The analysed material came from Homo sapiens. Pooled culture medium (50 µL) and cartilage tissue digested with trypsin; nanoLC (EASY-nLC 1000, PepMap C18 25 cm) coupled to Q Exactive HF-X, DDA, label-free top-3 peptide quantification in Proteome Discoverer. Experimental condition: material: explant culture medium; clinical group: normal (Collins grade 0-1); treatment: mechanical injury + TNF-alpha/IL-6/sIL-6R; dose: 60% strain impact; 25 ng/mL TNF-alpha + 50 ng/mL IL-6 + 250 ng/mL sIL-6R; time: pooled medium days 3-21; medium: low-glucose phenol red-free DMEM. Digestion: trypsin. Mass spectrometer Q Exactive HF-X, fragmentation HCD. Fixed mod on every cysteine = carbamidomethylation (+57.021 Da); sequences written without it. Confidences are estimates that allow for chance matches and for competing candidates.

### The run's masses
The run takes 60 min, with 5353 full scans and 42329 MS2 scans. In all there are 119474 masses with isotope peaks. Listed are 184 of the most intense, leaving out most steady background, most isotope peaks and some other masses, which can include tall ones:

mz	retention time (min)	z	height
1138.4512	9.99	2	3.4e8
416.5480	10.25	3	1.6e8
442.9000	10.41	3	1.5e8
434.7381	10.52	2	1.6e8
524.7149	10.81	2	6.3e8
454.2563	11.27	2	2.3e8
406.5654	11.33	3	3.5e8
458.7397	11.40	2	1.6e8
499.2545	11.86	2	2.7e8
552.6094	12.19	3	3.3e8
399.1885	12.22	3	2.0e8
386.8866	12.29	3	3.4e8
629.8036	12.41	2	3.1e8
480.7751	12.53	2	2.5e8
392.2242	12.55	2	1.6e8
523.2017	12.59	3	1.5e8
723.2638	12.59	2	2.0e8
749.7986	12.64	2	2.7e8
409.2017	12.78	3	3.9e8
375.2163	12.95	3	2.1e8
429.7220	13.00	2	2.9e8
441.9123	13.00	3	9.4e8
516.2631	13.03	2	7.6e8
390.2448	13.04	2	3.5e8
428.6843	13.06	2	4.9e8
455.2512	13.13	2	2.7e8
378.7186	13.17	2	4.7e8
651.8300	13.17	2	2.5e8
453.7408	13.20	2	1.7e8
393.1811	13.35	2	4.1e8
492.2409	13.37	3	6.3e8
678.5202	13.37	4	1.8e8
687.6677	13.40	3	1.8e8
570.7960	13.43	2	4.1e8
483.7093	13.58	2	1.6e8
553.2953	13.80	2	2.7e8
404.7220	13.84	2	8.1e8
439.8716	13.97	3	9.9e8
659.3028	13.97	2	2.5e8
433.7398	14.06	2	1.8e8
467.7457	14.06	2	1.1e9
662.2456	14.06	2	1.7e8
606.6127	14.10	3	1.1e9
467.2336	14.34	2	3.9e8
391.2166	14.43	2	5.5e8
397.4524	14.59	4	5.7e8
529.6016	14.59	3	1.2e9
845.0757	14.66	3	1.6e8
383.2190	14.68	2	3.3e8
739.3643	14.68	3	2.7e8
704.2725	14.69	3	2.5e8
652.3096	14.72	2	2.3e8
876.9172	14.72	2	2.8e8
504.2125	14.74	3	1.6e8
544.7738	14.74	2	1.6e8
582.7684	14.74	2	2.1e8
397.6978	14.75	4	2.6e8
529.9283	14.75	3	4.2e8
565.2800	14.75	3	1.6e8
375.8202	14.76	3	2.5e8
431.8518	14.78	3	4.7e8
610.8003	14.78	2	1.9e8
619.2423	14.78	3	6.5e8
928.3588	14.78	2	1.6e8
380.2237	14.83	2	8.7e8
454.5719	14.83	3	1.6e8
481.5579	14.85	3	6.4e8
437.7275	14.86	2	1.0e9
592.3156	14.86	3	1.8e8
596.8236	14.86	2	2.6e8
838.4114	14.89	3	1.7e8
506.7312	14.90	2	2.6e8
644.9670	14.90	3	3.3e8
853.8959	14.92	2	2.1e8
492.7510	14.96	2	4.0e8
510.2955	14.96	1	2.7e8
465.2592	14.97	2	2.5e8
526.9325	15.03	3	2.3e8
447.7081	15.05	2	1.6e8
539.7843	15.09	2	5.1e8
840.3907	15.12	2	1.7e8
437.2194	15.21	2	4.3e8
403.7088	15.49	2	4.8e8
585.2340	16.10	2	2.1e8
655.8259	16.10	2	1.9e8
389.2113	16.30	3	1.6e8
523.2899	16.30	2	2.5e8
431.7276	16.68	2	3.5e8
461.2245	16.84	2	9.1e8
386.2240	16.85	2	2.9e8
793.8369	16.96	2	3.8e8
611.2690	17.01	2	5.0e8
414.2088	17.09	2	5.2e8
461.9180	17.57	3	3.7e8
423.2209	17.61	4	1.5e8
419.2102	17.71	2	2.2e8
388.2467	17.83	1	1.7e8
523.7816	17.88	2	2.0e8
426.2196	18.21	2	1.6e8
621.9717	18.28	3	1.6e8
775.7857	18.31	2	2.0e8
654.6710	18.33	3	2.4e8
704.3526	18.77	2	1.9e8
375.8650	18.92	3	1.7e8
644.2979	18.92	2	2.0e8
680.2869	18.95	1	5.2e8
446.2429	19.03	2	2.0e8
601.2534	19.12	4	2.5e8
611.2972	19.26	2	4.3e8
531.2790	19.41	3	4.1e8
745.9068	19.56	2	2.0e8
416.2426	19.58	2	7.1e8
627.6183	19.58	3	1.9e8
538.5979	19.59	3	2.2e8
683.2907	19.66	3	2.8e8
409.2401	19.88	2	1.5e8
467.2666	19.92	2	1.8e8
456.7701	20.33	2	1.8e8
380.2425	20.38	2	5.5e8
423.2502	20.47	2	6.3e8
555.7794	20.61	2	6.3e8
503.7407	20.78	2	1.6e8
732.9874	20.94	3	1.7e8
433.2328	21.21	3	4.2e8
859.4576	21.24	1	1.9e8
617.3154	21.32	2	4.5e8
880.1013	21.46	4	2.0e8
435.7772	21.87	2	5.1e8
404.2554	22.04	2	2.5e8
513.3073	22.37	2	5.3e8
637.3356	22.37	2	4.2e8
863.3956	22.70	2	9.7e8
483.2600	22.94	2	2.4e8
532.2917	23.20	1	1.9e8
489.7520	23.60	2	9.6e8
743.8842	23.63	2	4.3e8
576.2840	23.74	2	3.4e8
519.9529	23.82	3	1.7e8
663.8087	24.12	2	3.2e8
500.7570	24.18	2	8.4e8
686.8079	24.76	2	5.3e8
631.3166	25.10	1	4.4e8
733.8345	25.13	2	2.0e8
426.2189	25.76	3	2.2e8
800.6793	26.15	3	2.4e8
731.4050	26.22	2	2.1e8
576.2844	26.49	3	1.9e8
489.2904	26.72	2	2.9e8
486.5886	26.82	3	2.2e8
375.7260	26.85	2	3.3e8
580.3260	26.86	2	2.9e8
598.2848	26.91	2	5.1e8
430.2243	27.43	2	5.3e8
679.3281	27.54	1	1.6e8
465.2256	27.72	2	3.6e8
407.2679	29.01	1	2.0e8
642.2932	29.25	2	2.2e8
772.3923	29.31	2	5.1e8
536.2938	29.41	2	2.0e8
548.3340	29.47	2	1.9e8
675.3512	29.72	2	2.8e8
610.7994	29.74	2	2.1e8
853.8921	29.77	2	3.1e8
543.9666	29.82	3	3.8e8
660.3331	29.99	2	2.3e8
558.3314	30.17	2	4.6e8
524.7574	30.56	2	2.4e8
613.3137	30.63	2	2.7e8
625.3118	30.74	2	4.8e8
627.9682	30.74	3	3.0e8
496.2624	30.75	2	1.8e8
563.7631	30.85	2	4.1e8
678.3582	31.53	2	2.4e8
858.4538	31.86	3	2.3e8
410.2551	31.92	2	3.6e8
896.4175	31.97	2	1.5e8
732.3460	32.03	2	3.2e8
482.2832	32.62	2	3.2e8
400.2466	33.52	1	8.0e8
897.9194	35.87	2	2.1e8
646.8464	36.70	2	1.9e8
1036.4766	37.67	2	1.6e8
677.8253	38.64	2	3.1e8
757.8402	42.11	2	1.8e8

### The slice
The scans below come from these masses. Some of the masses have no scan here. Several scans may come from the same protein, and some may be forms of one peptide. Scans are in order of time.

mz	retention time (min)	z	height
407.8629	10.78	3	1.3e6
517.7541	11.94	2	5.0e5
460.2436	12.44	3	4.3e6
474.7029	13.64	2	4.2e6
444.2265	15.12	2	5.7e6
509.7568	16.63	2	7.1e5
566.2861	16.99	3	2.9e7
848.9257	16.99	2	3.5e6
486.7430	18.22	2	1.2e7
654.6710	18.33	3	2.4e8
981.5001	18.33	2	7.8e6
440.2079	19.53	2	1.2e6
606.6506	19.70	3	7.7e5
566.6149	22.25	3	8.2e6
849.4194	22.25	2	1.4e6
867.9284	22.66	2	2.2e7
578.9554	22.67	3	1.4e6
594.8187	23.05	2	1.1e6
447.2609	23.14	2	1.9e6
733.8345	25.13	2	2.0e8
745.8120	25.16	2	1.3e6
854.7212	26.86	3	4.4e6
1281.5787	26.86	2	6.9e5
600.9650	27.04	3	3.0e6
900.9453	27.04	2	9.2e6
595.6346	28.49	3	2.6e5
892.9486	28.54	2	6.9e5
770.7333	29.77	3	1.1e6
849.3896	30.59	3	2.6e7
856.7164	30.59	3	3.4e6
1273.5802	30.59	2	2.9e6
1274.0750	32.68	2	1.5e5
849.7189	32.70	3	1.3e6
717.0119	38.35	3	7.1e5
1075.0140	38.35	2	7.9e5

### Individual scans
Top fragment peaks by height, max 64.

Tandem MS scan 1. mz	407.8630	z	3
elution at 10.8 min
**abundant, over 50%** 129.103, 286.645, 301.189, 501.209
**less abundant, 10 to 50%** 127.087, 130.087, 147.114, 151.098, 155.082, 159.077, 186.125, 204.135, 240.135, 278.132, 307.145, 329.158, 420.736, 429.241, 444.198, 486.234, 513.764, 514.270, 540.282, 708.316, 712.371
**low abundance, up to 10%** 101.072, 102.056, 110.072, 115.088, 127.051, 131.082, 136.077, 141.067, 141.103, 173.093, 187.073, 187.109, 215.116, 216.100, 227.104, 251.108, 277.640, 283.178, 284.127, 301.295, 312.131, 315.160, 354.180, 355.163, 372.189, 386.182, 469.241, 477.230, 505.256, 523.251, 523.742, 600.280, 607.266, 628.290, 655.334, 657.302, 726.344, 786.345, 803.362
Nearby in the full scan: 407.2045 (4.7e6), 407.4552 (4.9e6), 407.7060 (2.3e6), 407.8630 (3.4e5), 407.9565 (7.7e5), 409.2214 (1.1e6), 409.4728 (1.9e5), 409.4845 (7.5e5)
Explained peaks:
y1 +K	147.114
y2 +C	307.145
y4 +YH	607.266
y5 +T	708.316
b2 +AS	159.077
b5 +QNI	514.270
y1-H2O	129.103
y1-NH3	130.087
y8-H2O^2	523.251
y8-NH3^2	523.742
b2-H2O	141.067
a2	131.082
Q immonium	101.072
H immonium	110.072
Y immonium	136.077
Shortlist: {"ASQNITYHCK": "99%"}
Probable co-eluting peptide: GDRGDVGEKGPEGAPGK, charge 4, m/z 407.20; its peaks: y2 204.135, y3 301.189, b3 329.158, b4 386.182, b5 501.209, b6 600.280, b7 657.302, y8 712.371, b8 786.345

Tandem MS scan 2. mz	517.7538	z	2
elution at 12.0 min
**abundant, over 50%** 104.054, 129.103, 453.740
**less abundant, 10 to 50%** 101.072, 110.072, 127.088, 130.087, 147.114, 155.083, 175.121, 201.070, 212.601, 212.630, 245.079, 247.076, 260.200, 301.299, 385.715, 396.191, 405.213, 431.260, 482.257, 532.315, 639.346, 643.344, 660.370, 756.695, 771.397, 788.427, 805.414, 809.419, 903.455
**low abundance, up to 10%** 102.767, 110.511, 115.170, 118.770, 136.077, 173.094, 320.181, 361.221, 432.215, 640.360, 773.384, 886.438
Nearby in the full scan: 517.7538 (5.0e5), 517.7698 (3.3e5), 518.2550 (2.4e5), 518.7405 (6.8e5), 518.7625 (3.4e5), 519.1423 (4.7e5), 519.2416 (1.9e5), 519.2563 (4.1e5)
Explained peaks:
y1 +K	147.114
y2 +L	260.200
y4 +GN	431.260
y5 +T	532.315
y6 +Q	660.370
y7 +Q	788.427
y8 +D	903.455
b2 +MD	247.076
y1-H2O	129.103
y1-NH3	130.087
y6-NH3	643.344
y7-NH3	771.397
y7-H2O^2	385.715
y8-NH3	886.438
Q immonium	101.072
M immonium	104.054
Shortlist: {"MDQQTGNLK": "99%"}

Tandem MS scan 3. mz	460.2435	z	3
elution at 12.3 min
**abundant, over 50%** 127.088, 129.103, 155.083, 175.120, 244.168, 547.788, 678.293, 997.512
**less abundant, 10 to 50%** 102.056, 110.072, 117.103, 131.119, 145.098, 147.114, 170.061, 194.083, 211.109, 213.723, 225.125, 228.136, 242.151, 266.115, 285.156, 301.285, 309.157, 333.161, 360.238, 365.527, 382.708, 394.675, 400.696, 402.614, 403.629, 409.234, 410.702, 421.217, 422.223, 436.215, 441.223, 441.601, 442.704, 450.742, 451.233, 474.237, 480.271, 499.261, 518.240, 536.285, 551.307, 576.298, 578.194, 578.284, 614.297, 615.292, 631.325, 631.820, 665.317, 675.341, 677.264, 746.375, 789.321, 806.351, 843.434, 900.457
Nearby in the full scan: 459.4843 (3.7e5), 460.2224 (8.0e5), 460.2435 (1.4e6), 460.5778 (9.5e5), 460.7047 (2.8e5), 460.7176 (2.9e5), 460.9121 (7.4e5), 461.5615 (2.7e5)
Explained peaks:
y1 +R	175.120
y3 +GK	360.238
y6 +GEE	675.341
y7 +A	746.375
y8 +P	843.434
y8^2	422.223
y9 +G	900.457
y10 +P	997.512
y10^2	499.261
y11^2 +P	547.788
y11^3	365.527
y12^2 +G	576.298
b2 +VQ	228.136
b3 +G	285.156
b6 +PPG	536.285
y13-H2O^2	631.325
y13-NH3^2	631.820
b2-NH3	211.109
internal GPPG	309.157
E immonium	102.056
Shortlist: {"VQGPPGPAGEEGKR": "99%"}

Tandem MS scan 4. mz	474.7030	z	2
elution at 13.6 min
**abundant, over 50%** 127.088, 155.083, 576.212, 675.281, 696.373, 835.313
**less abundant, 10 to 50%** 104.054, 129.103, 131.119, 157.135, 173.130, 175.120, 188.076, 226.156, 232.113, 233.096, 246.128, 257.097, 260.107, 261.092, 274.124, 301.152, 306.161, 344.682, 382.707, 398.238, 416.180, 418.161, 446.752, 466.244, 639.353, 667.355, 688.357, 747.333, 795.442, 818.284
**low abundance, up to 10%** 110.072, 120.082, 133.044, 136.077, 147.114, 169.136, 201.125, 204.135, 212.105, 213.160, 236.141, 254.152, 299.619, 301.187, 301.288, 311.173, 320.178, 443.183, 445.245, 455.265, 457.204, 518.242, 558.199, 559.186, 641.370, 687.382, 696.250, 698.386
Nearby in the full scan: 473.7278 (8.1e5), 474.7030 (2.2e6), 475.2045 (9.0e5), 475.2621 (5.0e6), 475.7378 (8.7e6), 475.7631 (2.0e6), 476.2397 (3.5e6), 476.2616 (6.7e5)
Explained peaks:
y1 +K	147.114
y2 +G	204.135
y3 +N[-17.0265]	301.152
y4 +D	416.180
y5 +C	576.212
y6 +V	675.281
y7 +C	835.313
y7^2	418.161
b2 +IC	274.124
y1-H2O	129.103
y5-H2O	558.199
y5-NH3	559.186
y7-NH3	818.284
a2	246.128
C(cam) immonium	133.044
Shortlist: {"ICVCDN[-17.0265]GK": "75%", "something else": "25%"}

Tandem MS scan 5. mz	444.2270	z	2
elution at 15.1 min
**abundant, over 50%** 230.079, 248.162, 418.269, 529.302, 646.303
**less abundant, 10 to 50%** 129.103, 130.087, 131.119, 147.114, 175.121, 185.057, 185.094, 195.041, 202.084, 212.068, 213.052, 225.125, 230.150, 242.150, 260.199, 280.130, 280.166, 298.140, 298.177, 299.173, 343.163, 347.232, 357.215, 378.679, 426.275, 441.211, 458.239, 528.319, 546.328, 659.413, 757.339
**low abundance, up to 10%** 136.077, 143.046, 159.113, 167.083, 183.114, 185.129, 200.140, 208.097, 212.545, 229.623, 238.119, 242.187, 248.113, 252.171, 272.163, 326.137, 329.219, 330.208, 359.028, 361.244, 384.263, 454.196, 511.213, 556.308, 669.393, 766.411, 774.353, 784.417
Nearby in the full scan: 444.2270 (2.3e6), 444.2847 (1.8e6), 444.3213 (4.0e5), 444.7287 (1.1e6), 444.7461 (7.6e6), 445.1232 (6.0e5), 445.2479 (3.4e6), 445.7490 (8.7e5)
Explained peaks:
y1 +R	175.121
y4 +PGE	458.239
y4^2	229.623
y6 +GM	646.303
y7 +Q	774.353
b2 +LQ	242.150
b3 +G	299.173
y4-NH3	441.211
y7-NH3	757.339
y7-H2O^2	378.679
b2-NH3	225.125
Shortlist: {"LQGMPGER": "95%"}

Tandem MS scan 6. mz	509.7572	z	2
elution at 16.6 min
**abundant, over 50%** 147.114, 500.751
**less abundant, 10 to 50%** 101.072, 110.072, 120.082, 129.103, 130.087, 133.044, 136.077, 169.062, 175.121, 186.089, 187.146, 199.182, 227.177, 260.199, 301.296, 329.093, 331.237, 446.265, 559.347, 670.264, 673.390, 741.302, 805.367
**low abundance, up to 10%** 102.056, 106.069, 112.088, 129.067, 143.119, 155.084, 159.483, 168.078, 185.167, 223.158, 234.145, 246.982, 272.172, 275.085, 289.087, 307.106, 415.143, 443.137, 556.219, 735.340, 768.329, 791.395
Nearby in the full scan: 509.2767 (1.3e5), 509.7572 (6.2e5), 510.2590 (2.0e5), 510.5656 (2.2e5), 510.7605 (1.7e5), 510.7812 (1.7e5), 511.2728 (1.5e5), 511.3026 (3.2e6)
Explained peaks:
y1 +K	147.114
y2 +I	260.199
y3 +A	331.237
y4 +D	446.265
y5 +L	559.347
y6 +N	673.390
b2 +QG	186.089
y1-H2O	129.103
y1-NH3	130.087
b2-H2O	168.078
b2-NH3	169.062
b3-NH3	329.093
b4-NH3	443.137
b5-NH3	556.219
b6-H2O	670.264
b7-H2O	741.302
a1	101.072
precursor-H2O^2	500.751
internal CN	275.085
C(cam) immonium	133.044
Shortlist: {"QGCNLDAIK": "99%"}

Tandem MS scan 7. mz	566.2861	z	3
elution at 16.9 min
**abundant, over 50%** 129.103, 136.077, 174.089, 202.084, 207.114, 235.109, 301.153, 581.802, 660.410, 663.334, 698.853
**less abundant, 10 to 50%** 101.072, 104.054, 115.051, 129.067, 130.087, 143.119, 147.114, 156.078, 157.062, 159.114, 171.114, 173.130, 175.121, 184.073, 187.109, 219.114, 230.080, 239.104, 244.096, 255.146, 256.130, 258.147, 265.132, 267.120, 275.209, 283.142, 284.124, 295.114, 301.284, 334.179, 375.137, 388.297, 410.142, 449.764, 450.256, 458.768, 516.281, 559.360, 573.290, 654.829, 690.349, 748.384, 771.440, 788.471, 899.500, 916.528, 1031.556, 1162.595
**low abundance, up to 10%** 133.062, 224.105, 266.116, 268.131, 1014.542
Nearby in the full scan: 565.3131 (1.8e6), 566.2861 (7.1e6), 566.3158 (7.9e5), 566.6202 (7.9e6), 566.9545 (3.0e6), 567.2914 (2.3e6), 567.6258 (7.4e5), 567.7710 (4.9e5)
Explained peaks:
y1 +K	147.114
y2 +K	275.209
y3 +L	388.297
y5 +GN	559.360
y6 +T	660.410
y7 +Q	788.471
y8 +Q	916.528
y8^2	458.768
y9 +D	1031.556
y9^2	516.281
y10 +M	1162.595
y10^2	581.802
y11^2 +Y	663.334
y12^2 +A	698.853
y13^2 +V	748.384
b2 +NS	202.084
b3 +V	301.153
y1-H2O	129.103
y1-NH3	130.087
y7-NH3	771.440
y8-NH3	899.500
y8-H2O^2	449.764
y8-NH3^2	450.256
y10-NH3^2	573.290
b2-H2O	184.073
b3-H2O	283.142
b3-NH3	284.124
a2	174.089
internal VA-CO	143.119
internal SV-CO	159.114
internal VA	171.114
internal SV	187.109
internal AY-CO	207.114
internal AY	235.109
internal DQ	244.096
internal SVA	258.147
internal YM-CO	267.120
internal YM	295.114
internal VAY	334.179
internal MDQ	375.137
internal YMD	410.142
Q immonium	101.072
M immonium	104.054
Y immonium	136.077
Shortlist: {"NSVAYMDQQTGNLKK": "99%"}

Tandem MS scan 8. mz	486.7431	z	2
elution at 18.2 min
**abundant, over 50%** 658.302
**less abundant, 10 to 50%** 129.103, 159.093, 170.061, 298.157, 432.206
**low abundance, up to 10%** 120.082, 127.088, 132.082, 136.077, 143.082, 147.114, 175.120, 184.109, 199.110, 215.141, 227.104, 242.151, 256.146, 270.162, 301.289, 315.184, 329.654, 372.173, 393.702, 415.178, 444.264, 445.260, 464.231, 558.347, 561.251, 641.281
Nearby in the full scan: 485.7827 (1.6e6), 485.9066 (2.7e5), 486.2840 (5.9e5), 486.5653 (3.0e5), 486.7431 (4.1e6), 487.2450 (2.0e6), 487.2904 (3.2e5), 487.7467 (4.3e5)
Explained peaks:
y1 +R	175.120
y3 +PC	432.206
y4 +E	561.251
y5 +P	658.302
y5^2	329.654
y6^2 +K	393.702
b2 +WK	315.184
y3-NH3	415.178
y5-NH3	641.281
b2-NH3	298.157
internal PE-CO	199.110
internal PE	227.104
W immonium	159.093
Shortlist: {"WKPEPCR": "99%"}

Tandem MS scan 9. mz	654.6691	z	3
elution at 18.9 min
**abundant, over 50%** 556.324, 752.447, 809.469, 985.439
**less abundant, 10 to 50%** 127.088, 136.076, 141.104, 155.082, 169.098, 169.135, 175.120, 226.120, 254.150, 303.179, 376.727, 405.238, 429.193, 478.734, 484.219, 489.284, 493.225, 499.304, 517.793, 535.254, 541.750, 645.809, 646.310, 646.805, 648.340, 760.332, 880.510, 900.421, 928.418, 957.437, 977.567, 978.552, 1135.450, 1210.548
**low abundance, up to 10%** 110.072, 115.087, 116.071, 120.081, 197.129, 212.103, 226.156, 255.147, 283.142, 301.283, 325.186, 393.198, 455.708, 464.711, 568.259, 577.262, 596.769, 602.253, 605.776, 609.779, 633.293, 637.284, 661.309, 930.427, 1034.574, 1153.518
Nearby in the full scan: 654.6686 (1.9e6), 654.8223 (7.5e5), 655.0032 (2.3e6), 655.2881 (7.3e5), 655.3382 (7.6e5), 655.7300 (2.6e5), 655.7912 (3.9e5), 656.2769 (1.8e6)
Explained peaks:
y1 +R	175.120
y3 +GA	303.179
y5 +PV	499.304
y6 +G	556.324
y8 +PV	752.447
y8^2	376.727
y9 +G	809.469
y9^2	405.238
y10 +A	880.510
y11 +P	977.567
y11^2	489.284
y12 +G	1034.574
y12^2	517.793
b6	602.253
b8 +TG	760.332
b9^2 +P	429.193
b10 +A	928.418
b10^2	464.711
b11 +G	985.439
b11^2	493.225
b12^2 +P	541.750
b13 +A	1153.518
b13^2	577.262
b14 +G	1210.548
b14^2	605.776
b10-H2O^2	455.708
b11-H2O^2	484.219
b13-H2O^2	568.259
b14-H2O^2	596.769
a10	900.421
internal GP-CO	127.088
internal PA-CO	141.104
internal GP	155.082
internal PA	169.098
internal PV-CO	169.135
internal PV	197.129
internal GPA	226.120
internal GPV	254.150
internal GPAG	283.142
Shortlist: {"SGDRGETGPAGPAGPVGPVGAR": "99%"}

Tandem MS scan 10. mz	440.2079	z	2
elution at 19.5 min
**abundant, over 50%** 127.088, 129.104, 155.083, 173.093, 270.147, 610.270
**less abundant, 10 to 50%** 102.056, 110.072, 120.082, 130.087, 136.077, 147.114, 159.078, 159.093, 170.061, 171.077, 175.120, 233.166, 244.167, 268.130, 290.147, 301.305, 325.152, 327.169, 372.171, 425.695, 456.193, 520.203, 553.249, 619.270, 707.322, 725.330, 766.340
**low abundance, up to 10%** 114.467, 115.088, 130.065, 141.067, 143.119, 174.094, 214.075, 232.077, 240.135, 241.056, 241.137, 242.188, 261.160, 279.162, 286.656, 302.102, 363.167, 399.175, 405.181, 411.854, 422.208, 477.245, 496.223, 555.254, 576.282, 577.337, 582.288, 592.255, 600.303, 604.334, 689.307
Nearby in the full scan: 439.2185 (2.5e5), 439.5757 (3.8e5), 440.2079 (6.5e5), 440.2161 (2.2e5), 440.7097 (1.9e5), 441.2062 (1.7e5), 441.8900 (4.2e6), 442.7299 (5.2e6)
Explained peaks:
y2 +PG	173.093
y3 +P	270.147
y4 +G	327.169
y6 +PM	555.254
y8 +P[+15.9949]G	725.330
b2 +GP	155.083
b3 +P[+15.9949]	268.130
b4 +G	325.152
b5 +P	422.208
b6 +M	553.249
b7 +G	610.270
b8 +P	707.322
b7-H2O	592.255
b8-H2O	689.307
a2	127.088
a3	240.135
internal P[+15.9949]G	171.077
internal P[+15.9949]GPM	399.175
internal P[+15.9949]GPMG	456.193
internal PP[+15.9949]GPM	496.223
y2 iso1	174.094
Shortlist: {"GPP[+15.9949]GPMGPPG": "35%", "something else": "65%"}

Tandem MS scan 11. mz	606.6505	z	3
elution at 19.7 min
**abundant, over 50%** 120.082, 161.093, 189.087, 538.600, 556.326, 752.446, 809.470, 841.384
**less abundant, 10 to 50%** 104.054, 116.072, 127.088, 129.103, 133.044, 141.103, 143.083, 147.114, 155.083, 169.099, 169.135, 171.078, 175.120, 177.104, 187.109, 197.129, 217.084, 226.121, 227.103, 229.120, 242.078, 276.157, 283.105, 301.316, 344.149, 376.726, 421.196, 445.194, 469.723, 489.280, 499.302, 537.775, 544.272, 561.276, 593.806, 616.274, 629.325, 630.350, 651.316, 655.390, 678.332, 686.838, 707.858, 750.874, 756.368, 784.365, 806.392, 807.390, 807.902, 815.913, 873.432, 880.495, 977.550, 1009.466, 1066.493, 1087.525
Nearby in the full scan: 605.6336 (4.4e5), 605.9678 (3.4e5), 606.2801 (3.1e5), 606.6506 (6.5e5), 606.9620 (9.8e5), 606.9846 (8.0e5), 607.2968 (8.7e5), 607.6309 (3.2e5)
Relative to scan 9, this peptide measures about 144.06 Da lighter. Recurring here: that scan's y5, y6, y8, y8^2, y9, y10, y11 and y11^2. Moved by the same mass, divided by the ion's charge: scan 9's b8 to 616.274 (b6 here), b10 to 784.365 (b8 here), b11 to 841.384 (b9 here), b11^2 to 421.196 (b9^2 here), b12^2 to 469.723 (b10^2 here).
Explained peaks:
y1 +R	175.120
y5	499.302
y6 +G	556.326
y7 +V	655.390
y8 +P	752.446
y8^2	376.726
y9 +G	809.470
y10 +A	880.495
y11 +P	977.550
y11^2	489.280
y15^2	630.350
b6	616.274
b8 +PA	784.365
b9 +G	841.384
b9^2	421.196
b10^2 +P	469.723
b11 +A	1009.466
b12 +G	1066.493
b15-H2O^2	651.316
a8	756.368
internal GPA	226.121
Shortlist: {"DRGETGPAGPAGPVGPVGAR": "99%"}

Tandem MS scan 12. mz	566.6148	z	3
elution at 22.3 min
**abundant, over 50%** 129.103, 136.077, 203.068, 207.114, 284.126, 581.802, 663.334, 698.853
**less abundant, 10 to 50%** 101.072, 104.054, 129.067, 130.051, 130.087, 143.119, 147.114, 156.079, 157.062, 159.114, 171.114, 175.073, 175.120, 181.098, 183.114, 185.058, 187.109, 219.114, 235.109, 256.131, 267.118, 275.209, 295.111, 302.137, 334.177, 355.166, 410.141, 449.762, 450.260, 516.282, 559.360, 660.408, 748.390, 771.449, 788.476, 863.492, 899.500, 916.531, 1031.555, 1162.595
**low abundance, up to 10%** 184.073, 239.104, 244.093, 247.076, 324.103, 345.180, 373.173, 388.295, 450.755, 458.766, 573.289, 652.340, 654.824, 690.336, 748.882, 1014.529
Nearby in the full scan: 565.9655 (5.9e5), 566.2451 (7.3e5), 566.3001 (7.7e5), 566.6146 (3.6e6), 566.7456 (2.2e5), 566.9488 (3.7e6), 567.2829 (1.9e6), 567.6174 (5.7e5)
Compared with scan 7, the neutral mass is about 0.99 Da heavier. The peaks in common include that scan's y8^2, y9, y9^2, y10, y10^2, y11^2, y12^2 and y13^2. Moved by the same mass: that scan's b2 to 203.068, b3 to 302.137.
Explained peaks:
y1 +K	147.114
y2 +K	275.209
y3 +L	388.295
y5 +GN	559.360
y6 +T	660.408
y8 +QQ	916.531
y8^2	458.766
y9 +D	1031.555
y9^2	516.282
y10 +M	1162.595
y10^2	581.802
y11^2 +Y	663.334
y12^2 +A	698.853
y13^2 +V	748.390
b2 +N[+0.9840]S	203.068
b3 +V	302.137
b4 +A	373.173
y1-H2O	129.103
y1-NH3	130.087
y8-NH3	899.500
y8-H2O^2	449.762
y9-NH3	1014.529
y10-NH3^2	573.289
y11-NH3^2	654.824
y12-NH3^2	690.336
b2-H2O	185.058
b3-H2O	284.126
b4-H2O	355.166
a2	175.073
a4	345.180
internal VA-CO	143.119
internal SV-CO	159.114
internal VA	171.114
internal SV	187.109
internal AY-CO	207.114
internal AY	235.109
internal DQ	244.093
internal MD	247.076
internal YM-CO	267.118
internal YM	295.111
internal VAY	334.177
internal YMD	410.141
Q immonium	101.072
M immonium	104.054
Y immonium	136.077
Shortlist: {"N[+0.9840]SVAYMDQQTGNLKK": "98%"}

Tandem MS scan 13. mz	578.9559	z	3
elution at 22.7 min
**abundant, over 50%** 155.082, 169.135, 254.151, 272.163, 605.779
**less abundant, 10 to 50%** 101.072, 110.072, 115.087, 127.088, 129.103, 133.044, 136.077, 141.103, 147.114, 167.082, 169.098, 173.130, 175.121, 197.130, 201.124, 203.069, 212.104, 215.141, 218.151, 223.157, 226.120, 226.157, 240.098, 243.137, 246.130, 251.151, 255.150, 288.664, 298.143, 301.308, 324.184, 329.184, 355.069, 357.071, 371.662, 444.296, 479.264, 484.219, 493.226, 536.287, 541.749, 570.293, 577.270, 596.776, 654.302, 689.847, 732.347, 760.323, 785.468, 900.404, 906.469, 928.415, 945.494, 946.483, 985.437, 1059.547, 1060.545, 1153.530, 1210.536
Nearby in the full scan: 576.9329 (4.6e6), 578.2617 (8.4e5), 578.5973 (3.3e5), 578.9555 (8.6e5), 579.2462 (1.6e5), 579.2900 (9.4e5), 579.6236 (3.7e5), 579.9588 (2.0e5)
Compared with scan 9, the neutral mass is about 227.14 Da lighter. The peaks in common include scan 9's b10, b11, b11^2, b12^2, b13, b13^2, b14 and b14^2. Shifted by that mass: scan 9's y5 to 272.163 (y3 here), y6 to 329.184 (y4 here).
Explained peaks:
y3 +PVG	272.163
y4 +G	329.184
b8	760.323
b10 +PA	928.415
b11 +G	985.437
b11^2	493.226
b12^2 +P	541.749
b13 +A	1153.530
b13^2	577.270
b14 +G	1210.536
b14^2	605.779
b15^2 +P	654.302
b17^2 +VG	732.347
y3-H2O	254.151
b8-H2O^2	371.662
b11-H2O^2	484.219
b14-H2O^2	596.776
internal GPA	226.120
internal PAGPVG	479.264
Shortlist: {"SGDRGETGPAGPAGPVGPVG": "90%"}

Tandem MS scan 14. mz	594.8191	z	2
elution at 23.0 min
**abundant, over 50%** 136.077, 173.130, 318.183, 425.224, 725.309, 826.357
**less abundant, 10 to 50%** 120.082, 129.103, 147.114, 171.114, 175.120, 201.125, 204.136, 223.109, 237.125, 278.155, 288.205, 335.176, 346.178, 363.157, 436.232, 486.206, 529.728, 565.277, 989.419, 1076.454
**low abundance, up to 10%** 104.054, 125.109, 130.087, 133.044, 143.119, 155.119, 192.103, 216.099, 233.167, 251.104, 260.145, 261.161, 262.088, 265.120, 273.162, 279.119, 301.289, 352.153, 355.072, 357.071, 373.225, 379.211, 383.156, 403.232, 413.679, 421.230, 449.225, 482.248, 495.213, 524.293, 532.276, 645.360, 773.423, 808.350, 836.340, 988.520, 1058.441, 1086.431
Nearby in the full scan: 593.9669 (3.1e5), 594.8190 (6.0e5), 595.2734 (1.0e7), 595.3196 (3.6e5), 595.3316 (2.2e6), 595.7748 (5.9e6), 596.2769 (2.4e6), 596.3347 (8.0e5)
Explained peaks:
y1 +R	175.120
y2 +I	288.205
y3 +N[+0.9840]	403.232
y4 +E	532.276
y5 +I	645.360
y6 +Q	773.423
y8 +SQ	988.520
b2 +SL	201.125
a2	173.130
Shortlist: {"SLSQQIEN[+0.9840]IR": "85%", "something else": "15%"}

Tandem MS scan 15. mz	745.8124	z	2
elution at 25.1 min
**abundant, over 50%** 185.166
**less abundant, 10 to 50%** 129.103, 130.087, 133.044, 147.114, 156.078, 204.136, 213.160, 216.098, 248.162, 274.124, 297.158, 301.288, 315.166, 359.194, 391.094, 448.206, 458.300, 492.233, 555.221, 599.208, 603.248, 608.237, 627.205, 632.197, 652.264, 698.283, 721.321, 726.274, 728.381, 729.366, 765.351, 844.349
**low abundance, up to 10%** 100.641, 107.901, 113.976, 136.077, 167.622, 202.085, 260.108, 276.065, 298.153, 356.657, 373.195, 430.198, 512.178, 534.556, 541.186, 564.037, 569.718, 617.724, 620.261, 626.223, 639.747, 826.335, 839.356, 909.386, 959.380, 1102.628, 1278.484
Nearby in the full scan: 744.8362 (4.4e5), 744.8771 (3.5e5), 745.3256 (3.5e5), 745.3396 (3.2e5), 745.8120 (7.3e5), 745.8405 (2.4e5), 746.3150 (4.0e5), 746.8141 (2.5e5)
Explained peaks:
y1 +K	147.114
y2 +T	248.162
y4 +DE	492.233
y5 +C	652.264
y6 +I	765.351
b2 +VL	213.160
b3 +C	373.195
b4 +D[+23.9581]	512.178
b5 +D	627.205
b6 +V	726.274
b7 +I	839.356
y1-H2O	129.103
y1-NH3	130.087
y3-H2O	359.194
a2	185.166
a5	599.208
a6	698.283
C(cam) immonium	133.044
Shortlist: {"VLCDDVICDETK plus an aluminium ion in place of three protons (+23.958 Da), site not determined": "90%"}

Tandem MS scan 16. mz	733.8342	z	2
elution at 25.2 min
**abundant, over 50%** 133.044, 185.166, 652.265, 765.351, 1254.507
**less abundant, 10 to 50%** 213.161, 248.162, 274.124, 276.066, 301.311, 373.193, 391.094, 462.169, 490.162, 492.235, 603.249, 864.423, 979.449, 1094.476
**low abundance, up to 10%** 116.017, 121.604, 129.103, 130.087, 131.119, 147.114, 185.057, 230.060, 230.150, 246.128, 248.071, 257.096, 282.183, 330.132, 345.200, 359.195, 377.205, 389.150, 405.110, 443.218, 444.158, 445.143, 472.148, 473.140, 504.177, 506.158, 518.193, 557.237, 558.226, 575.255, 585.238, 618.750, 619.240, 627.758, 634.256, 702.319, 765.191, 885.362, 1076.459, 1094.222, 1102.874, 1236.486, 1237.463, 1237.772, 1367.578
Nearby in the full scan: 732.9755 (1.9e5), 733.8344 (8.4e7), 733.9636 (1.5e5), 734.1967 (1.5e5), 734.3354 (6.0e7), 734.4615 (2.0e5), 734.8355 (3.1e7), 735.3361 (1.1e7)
Against scan 15, the neutral mass is about 23.96 Da lighter. Shared peaks include that scan's b2, b3, y1, y2, y4, y5 and y6. Moved by the same mass: that scan's b5 to 603.249, b6 to 702.319.
Explained peaks:
y1 +K	147.114
y2 +T	248.162
y3 +E	377.205
y4 +D	492.235
y5 +C	652.265
y6 +I	765.351
y7 +V	864.423
y8 +D	979.449
y9 +D	1094.476
y10 +C	1254.507
y10^2	627.758
b2 +VL	213.161
b3 +C	373.193
b5 +DD	603.249
b6 +V	702.319
y1-H2O	129.103
y1-NH3	130.087
y2-H2O	230.150
y3-H2O	359.195
y5-H2O	634.256
y9-H2O	1076.459
y10-H2O	1236.486
y10-H2O^2	618.750
y10-NH3^2	619.240
b5-H2O	585.238
a2	185.166
a3	345.200
a5	575.255
internal LC-CO	246.128
internal CD-CO	248.071
internal LC	274.124
internal CD	276.066
internal DDV	330.132
internal LCD	389.150
internal CDD	391.094
internal CDE	405.110
internal DDVI	443.218
internal CDDV	490.162
internal LCDD	504.177
internal CDET	506.158
internal ICDE	518.193
C(cam) immonium	133.044
Shortlist: {"VLCDDVICDETK": "99%"}

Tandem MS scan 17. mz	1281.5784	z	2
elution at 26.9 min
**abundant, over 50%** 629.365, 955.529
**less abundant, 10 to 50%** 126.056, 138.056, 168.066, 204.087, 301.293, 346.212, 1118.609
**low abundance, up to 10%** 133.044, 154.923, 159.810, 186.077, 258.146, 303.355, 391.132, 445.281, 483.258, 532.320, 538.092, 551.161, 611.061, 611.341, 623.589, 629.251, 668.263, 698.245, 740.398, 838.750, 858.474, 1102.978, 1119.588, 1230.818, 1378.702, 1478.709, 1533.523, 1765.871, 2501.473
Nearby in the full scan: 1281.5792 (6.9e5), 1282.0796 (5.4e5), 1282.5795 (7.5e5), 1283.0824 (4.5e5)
Explained peaks:
y3 +AQK	346.212
y4 +V	445.281
y5 +S	532.320
y6 +P	629.365
y8 +TQ	858.474
y9 +P	955.529
y16	1765.871
b5	668.263
y2-NH3	258.146
y7-NH3	740.398
internal NM[+15.9949]E	391.132
internal PSVAQ	483.258
internal CNM[+15.9949]E	551.161
C(cam) immonium	133.044
Shortlist: {"VFCNM[+15.9949]ETGETCVYPTQPSVAQK": "90%"}

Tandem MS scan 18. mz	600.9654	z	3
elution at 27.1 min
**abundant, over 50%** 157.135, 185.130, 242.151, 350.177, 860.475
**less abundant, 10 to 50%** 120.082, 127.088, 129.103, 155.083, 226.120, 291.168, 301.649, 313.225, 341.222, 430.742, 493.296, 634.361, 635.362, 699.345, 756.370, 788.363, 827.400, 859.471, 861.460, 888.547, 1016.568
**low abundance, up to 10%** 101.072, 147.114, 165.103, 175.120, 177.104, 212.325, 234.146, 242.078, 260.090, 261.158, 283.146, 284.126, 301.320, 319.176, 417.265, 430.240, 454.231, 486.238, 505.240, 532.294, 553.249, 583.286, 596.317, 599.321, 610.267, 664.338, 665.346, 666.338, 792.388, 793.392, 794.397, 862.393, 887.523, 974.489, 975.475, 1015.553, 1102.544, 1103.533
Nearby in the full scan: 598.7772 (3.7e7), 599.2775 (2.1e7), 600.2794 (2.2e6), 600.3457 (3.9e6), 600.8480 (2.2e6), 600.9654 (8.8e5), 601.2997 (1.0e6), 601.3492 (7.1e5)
Explained peaks:
y1 +R	175.120
y3 +SG	319.176
y5 +GE	505.240
y6^2 +P	301.649
y7 +P	699.345
y7^2	350.177
y8 +G	756.370
y9 +A	827.400
y13^2	596.317
b2 +GP	155.083
b6	553.249
b7 +G	610.267
b11	974.489
b13 +AG	1102.544
a2	127.088
Shortlist: {"GPPGPM[+15.9949]GPPGLAGPPGESGR": "98%"}

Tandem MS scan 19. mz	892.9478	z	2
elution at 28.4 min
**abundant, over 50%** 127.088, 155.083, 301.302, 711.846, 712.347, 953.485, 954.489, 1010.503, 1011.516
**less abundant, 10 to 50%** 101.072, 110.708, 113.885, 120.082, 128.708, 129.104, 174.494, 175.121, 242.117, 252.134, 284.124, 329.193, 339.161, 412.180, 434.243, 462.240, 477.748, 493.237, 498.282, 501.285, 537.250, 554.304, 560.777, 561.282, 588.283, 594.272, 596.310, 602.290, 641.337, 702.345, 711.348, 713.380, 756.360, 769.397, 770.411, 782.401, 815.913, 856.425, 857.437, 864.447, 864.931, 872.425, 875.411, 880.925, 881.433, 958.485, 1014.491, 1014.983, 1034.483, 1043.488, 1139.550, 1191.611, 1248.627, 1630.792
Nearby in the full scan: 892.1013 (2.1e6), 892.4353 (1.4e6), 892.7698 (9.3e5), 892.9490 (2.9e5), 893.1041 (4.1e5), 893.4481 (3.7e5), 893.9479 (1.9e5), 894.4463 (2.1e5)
Against scan 18, the neutral mass is about 15.99 Da lighter. The peaks in common include scan 18's b2, y1, y8 and y13^2. Moved by the same mass: that scan's b6 to 537.250, b7 to 594.272, b11 to 958.485.
Explained peaks:
y1 +R	175.121
y6	602.290
y8 +GP	756.360
y13	1191.611
y13^2	596.310
y14 +G	1248.627
y18	1630.792
y18^2	815.913
y19^2 +P	864.447
b2 +GP	155.083
b3 +P	252.134
b6 +GPM	537.250
b7 +G	594.272
b11	958.485
y10-NH3^2	462.240
b12-H2O	1011.516
a2	127.088
internal PGE	284.124
Shortlist: {"GPPGPMGPPGLAGPPGESGR": "90%"}

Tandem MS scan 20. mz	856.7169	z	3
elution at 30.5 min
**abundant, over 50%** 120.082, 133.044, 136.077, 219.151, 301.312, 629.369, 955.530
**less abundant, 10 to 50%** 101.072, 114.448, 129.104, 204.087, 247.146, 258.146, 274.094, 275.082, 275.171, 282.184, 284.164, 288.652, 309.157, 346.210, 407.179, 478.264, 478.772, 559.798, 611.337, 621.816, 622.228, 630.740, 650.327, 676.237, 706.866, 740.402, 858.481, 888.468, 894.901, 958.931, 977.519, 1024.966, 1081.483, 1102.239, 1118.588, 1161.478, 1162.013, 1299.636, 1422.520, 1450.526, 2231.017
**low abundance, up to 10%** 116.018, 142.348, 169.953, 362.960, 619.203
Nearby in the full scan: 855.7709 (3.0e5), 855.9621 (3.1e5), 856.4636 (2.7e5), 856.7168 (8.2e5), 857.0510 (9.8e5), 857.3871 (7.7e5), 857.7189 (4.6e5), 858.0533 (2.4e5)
Explained peaks:
y2 +QK	275.171
y3 +A	346.210
y6 +PSV	629.369
y8 +TQ	858.481
y9 +P	955.530
y9^2	478.264
y10 +Y	1118.588
y10^2	559.798
y17^2	958.931
y19^2 +NM	1081.483
y20^2 +C	1161.478
b2 +VF	247.146
b3 +C	407.179
b12	1450.526
y1-H2O	129.104
y2-NH3	258.146
y7-NH3	740.402
a2	219.151
internal CN	275.082
internal PSV	284.164
Q immonium	101.072
F immonium	120.082
C(cam) immonium	133.044
Y immonium	136.077
Shortlist: {"VFCNMETGETCVYPTQPSVAQK with a sodium ion in place of a proton (+21.982 Da); the site is not settled": "40%", "something else": "60%"}

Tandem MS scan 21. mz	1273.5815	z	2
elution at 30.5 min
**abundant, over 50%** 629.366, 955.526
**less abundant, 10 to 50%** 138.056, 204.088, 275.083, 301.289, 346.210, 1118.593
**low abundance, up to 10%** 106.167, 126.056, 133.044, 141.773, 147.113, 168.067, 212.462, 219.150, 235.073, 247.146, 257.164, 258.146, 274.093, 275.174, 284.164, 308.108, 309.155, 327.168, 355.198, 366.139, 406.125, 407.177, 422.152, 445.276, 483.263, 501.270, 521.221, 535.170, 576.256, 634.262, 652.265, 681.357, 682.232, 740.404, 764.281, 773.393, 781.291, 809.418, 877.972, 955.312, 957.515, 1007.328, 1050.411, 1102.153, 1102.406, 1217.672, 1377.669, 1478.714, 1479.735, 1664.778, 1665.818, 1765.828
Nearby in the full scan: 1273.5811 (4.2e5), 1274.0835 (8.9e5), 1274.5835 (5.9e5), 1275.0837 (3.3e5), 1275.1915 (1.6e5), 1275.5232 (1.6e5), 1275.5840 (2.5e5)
Compared with scan 17, the neutral mass is about 15.99 Da lighter. Recurring here: that scan's y3, y4, y6 and y9. Moved by the same mass: scan 17's b5 to 652.265.
Explained peaks:
y1 +K	147.113
y2 +Q	275.174
y3 +A	346.210
y4 +V	445.276
y6 +PS	629.366
y9 +PTQ	955.526
y10 +Y	1118.593
y11 +V	1217.672
y12 +C	1377.669
y13 +T	1478.714
y15 +GE	1664.778
y16 +T	1765.828
b2 +VF	247.146
b3 +C	407.177
b4 +N	521.221
b5 +M	652.265
b6 +E	781.291
y2-H2O	257.164
y2-NH3	258.146
y7-NH3	740.404
b5-H2O	634.262
b6-NH3	764.281
b9-H2O	1050.411
a2	219.150
internal CN	275.083
internal PSV	284.164
internal FC	308.108
internal PTQ-H2O	309.155
internal PTQ	327.168
internal PSVA	355.198
internal CNM	406.125
internal FCN	422.152
internal CNME	535.170
C(cam) immonium	133.044
Shortlist: {"VFCNMETGETCVYPTQPSVAQK": "99%"}

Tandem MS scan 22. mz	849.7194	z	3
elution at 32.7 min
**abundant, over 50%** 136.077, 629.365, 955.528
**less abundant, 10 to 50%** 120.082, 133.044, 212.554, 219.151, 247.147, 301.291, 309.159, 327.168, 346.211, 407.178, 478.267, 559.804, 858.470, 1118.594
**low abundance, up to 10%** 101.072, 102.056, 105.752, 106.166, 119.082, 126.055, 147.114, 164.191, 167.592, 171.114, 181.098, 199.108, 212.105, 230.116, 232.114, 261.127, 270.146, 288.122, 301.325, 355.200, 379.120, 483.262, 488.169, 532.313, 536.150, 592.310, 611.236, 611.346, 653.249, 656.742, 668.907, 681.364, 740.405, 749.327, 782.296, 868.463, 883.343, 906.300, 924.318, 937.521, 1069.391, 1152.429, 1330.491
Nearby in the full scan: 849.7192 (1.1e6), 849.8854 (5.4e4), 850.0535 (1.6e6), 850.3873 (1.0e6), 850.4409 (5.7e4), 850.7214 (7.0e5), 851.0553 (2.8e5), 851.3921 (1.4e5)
Compared with scan 21, this peptide measures about 0.99 Da heavier. The peaks in common include that scan's b2, b3, y1, y3, y6, y9 and y10. Moved by the same mass: that scan's b5 to 653.249, b6 to 782.296.
Explained peaks:
y1 +K	147.114
y3 +AQ	346.211
y5 +SV	532.313
y6 +P	629.365
y8 +TQ	858.470
y9 +P	955.528
y9^2	478.267
y10 +Y	1118.594
y10^2	559.804
b2 +VF	247.147
b3 +C	407.178
b5 +N[+0.9840]M	653.249
b6 +E	782.296
b7 +T	883.343
b11	1330.491
y7-NH3	740.405
y9-H2O	937.521
b10-H2O	1152.429
a2	219.151
internal VA	171.114
internal PT-H2O	181.098
internal PT	199.108
internal TQ-H2O	212.105
internal TQ	230.116
internal YP	261.127
internal ETG	288.122
internal PTQ-H2O	309.159
internal PTQ	327.168
internal PSVA	355.200
internal PSVAQ	483.262
internal CN[+0.9840]ME	536.150
Q immonium	101.072
E immonium	102.056
F immonium	120.082
C(cam) immonium	133.044
Y immonium	136.077
Shortlist: {"VFCN[+0.9840]METGETCVYPTQPSVAQK": "95%"}

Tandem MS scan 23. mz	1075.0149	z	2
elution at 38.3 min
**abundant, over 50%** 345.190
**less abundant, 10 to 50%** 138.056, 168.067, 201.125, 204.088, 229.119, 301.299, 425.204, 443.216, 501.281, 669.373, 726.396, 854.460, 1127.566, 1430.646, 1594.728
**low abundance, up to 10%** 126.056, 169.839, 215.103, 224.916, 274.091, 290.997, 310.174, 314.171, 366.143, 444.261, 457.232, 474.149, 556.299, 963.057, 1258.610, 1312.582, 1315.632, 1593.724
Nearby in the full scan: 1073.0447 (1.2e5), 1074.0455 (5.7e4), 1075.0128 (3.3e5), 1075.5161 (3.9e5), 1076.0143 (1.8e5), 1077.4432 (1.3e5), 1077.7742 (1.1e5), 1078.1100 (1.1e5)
Explained peaks:
y3 +P[+15.9949]GR	345.190
y4 +V	444.261
y5 +G	501.281
y7 +PA	669.373
y8 +G	726.396
y9 +Q	854.460
y11 +CL	1127.566
y12 +M	1258.610
y13 +G	1315.632
b2 +EV	229.119
b4 +VD	443.216
b5 +L	556.299
b3-H2O	310.174
b4-H2O	425.204
a2	201.125
internal VD	215.103
internal VVD	314.171
Shortlist: {"EVVDLYNGMCLQGPAGVP[+15.9949]GR selected as M+1": "85%", "something else": "15%"}

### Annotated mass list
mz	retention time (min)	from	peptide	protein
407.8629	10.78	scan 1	ASQNITYHCK	COL1A1 (or a close relative)
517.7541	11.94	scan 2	MDQQTGNLK	COL1A1
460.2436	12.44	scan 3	VQGPPGPAGEEGKR	COL1A1
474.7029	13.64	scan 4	ICVCDN[-17.0265]GK (uncertain)	COL1A1, if the peptide is right
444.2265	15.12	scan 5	LQGMPGER	COL1A1 (or a close relative)
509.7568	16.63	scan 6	QGCNLDAIK	COL1A1
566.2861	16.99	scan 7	NSVAYMDQQTGNLKK	COL1A1
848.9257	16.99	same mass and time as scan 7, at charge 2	NSVAYMDQQTGNLKK	COL1A1
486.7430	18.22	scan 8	WKPEPCR	COL1A1 (or a close relative)
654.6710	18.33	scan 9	SGDRGETGPAGPAGPVGPVGAR	COL1A1
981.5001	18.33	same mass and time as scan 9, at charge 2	SGDRGETGPAGPAGPVGPVGAR	COL1A1
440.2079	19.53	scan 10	GPP[+15.9949]GPMGPPG (only a guess)	COL1A1 (or a close relative), if the peptide is right
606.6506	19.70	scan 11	DRGETGPAGPAGPVGPVGAR	COL1A1
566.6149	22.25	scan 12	N[+0.9840]SVAYMDQQTGNLKK	COL1A1
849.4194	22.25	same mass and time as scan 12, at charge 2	N[+0.9840]SVAYMDQQTGNLKK	COL1A1
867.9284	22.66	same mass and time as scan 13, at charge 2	SGDRGETGPAGPAGPVGPVG	COL1A1
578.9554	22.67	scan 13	SGDRGETGPAGPAGPVGPVG	COL1A1
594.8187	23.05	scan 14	SLSQQIEN[+0.9840]IR	COL1A1
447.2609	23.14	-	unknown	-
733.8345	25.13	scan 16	VLCDDVICDETK	COL1A1
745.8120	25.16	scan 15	VLCDDVICDETK and an aluminium ion in place of three protons (+23.958 Da), position not fixed by the fragments	COL1A1
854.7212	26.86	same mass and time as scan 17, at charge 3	VFCNM[+15.9949]ETGETCVYPTQPSVAQK	COL1A1
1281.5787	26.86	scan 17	VFCNM[+15.9949]ETGETCVYPTQPSVAQK	COL1A1
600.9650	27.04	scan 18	GPPGPM[+15.9949]GPPGLAGPPGESGR	COL1A1
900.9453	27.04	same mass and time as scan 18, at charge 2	GPPGPM[+15.9949]GPPGLAGPPGESGR	COL1A1
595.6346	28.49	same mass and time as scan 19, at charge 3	GPPGPMGPPGLAGPPGESGR	COL1A1
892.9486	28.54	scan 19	GPPGPMGPPGLAGPPGESGR	COL1A1
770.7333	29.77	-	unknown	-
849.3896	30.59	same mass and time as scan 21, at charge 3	VFCNMETGETCVYPTQPSVAQK	COL1A1
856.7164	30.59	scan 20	VFCNMETGETCVYPTQPSVAQK and a sodium ion in place of a proton (+21.982 Da), position not fixed by the fragments (only a guess)	COL1A1, if the peptide is right
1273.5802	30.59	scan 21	VFCNMETGETCVYPTQPSVAQK	COL1A1
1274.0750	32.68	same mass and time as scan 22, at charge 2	VFCN[+0.9840]METGETCVYPTQPSVAQK	COL1A1
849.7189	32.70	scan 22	VFCN[+0.9840]METGETCVYPTQPSVAQK	COL1A1
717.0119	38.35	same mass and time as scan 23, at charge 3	EVVDLYNGMCLQGPAGVP[+15.9949]GR selected as M+1	CTHRC1
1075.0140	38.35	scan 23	EVVDLYNGMCLQGPAGVP[+15.9949]GR selected as M+1	CTHRC1

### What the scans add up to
- Scans 1, 2, 3, 5, 6, 7, 8, 9, 11, 12, 13, 14, 15, 16, 17, 18, 19, 21 and 22: 14 peptides of Collagen alpha-1(I) chain (COL1A1, P02452). These scans cover residues 53-59, 68-79, 456-469, 726-733, 995-1014, 1063-1084, 1237-1246, 1280-1310 and 1362-1386 of its 1464 residues. 3 of the peptides could also come from a close relative. Scans 4, 10 and 20 may belong here too.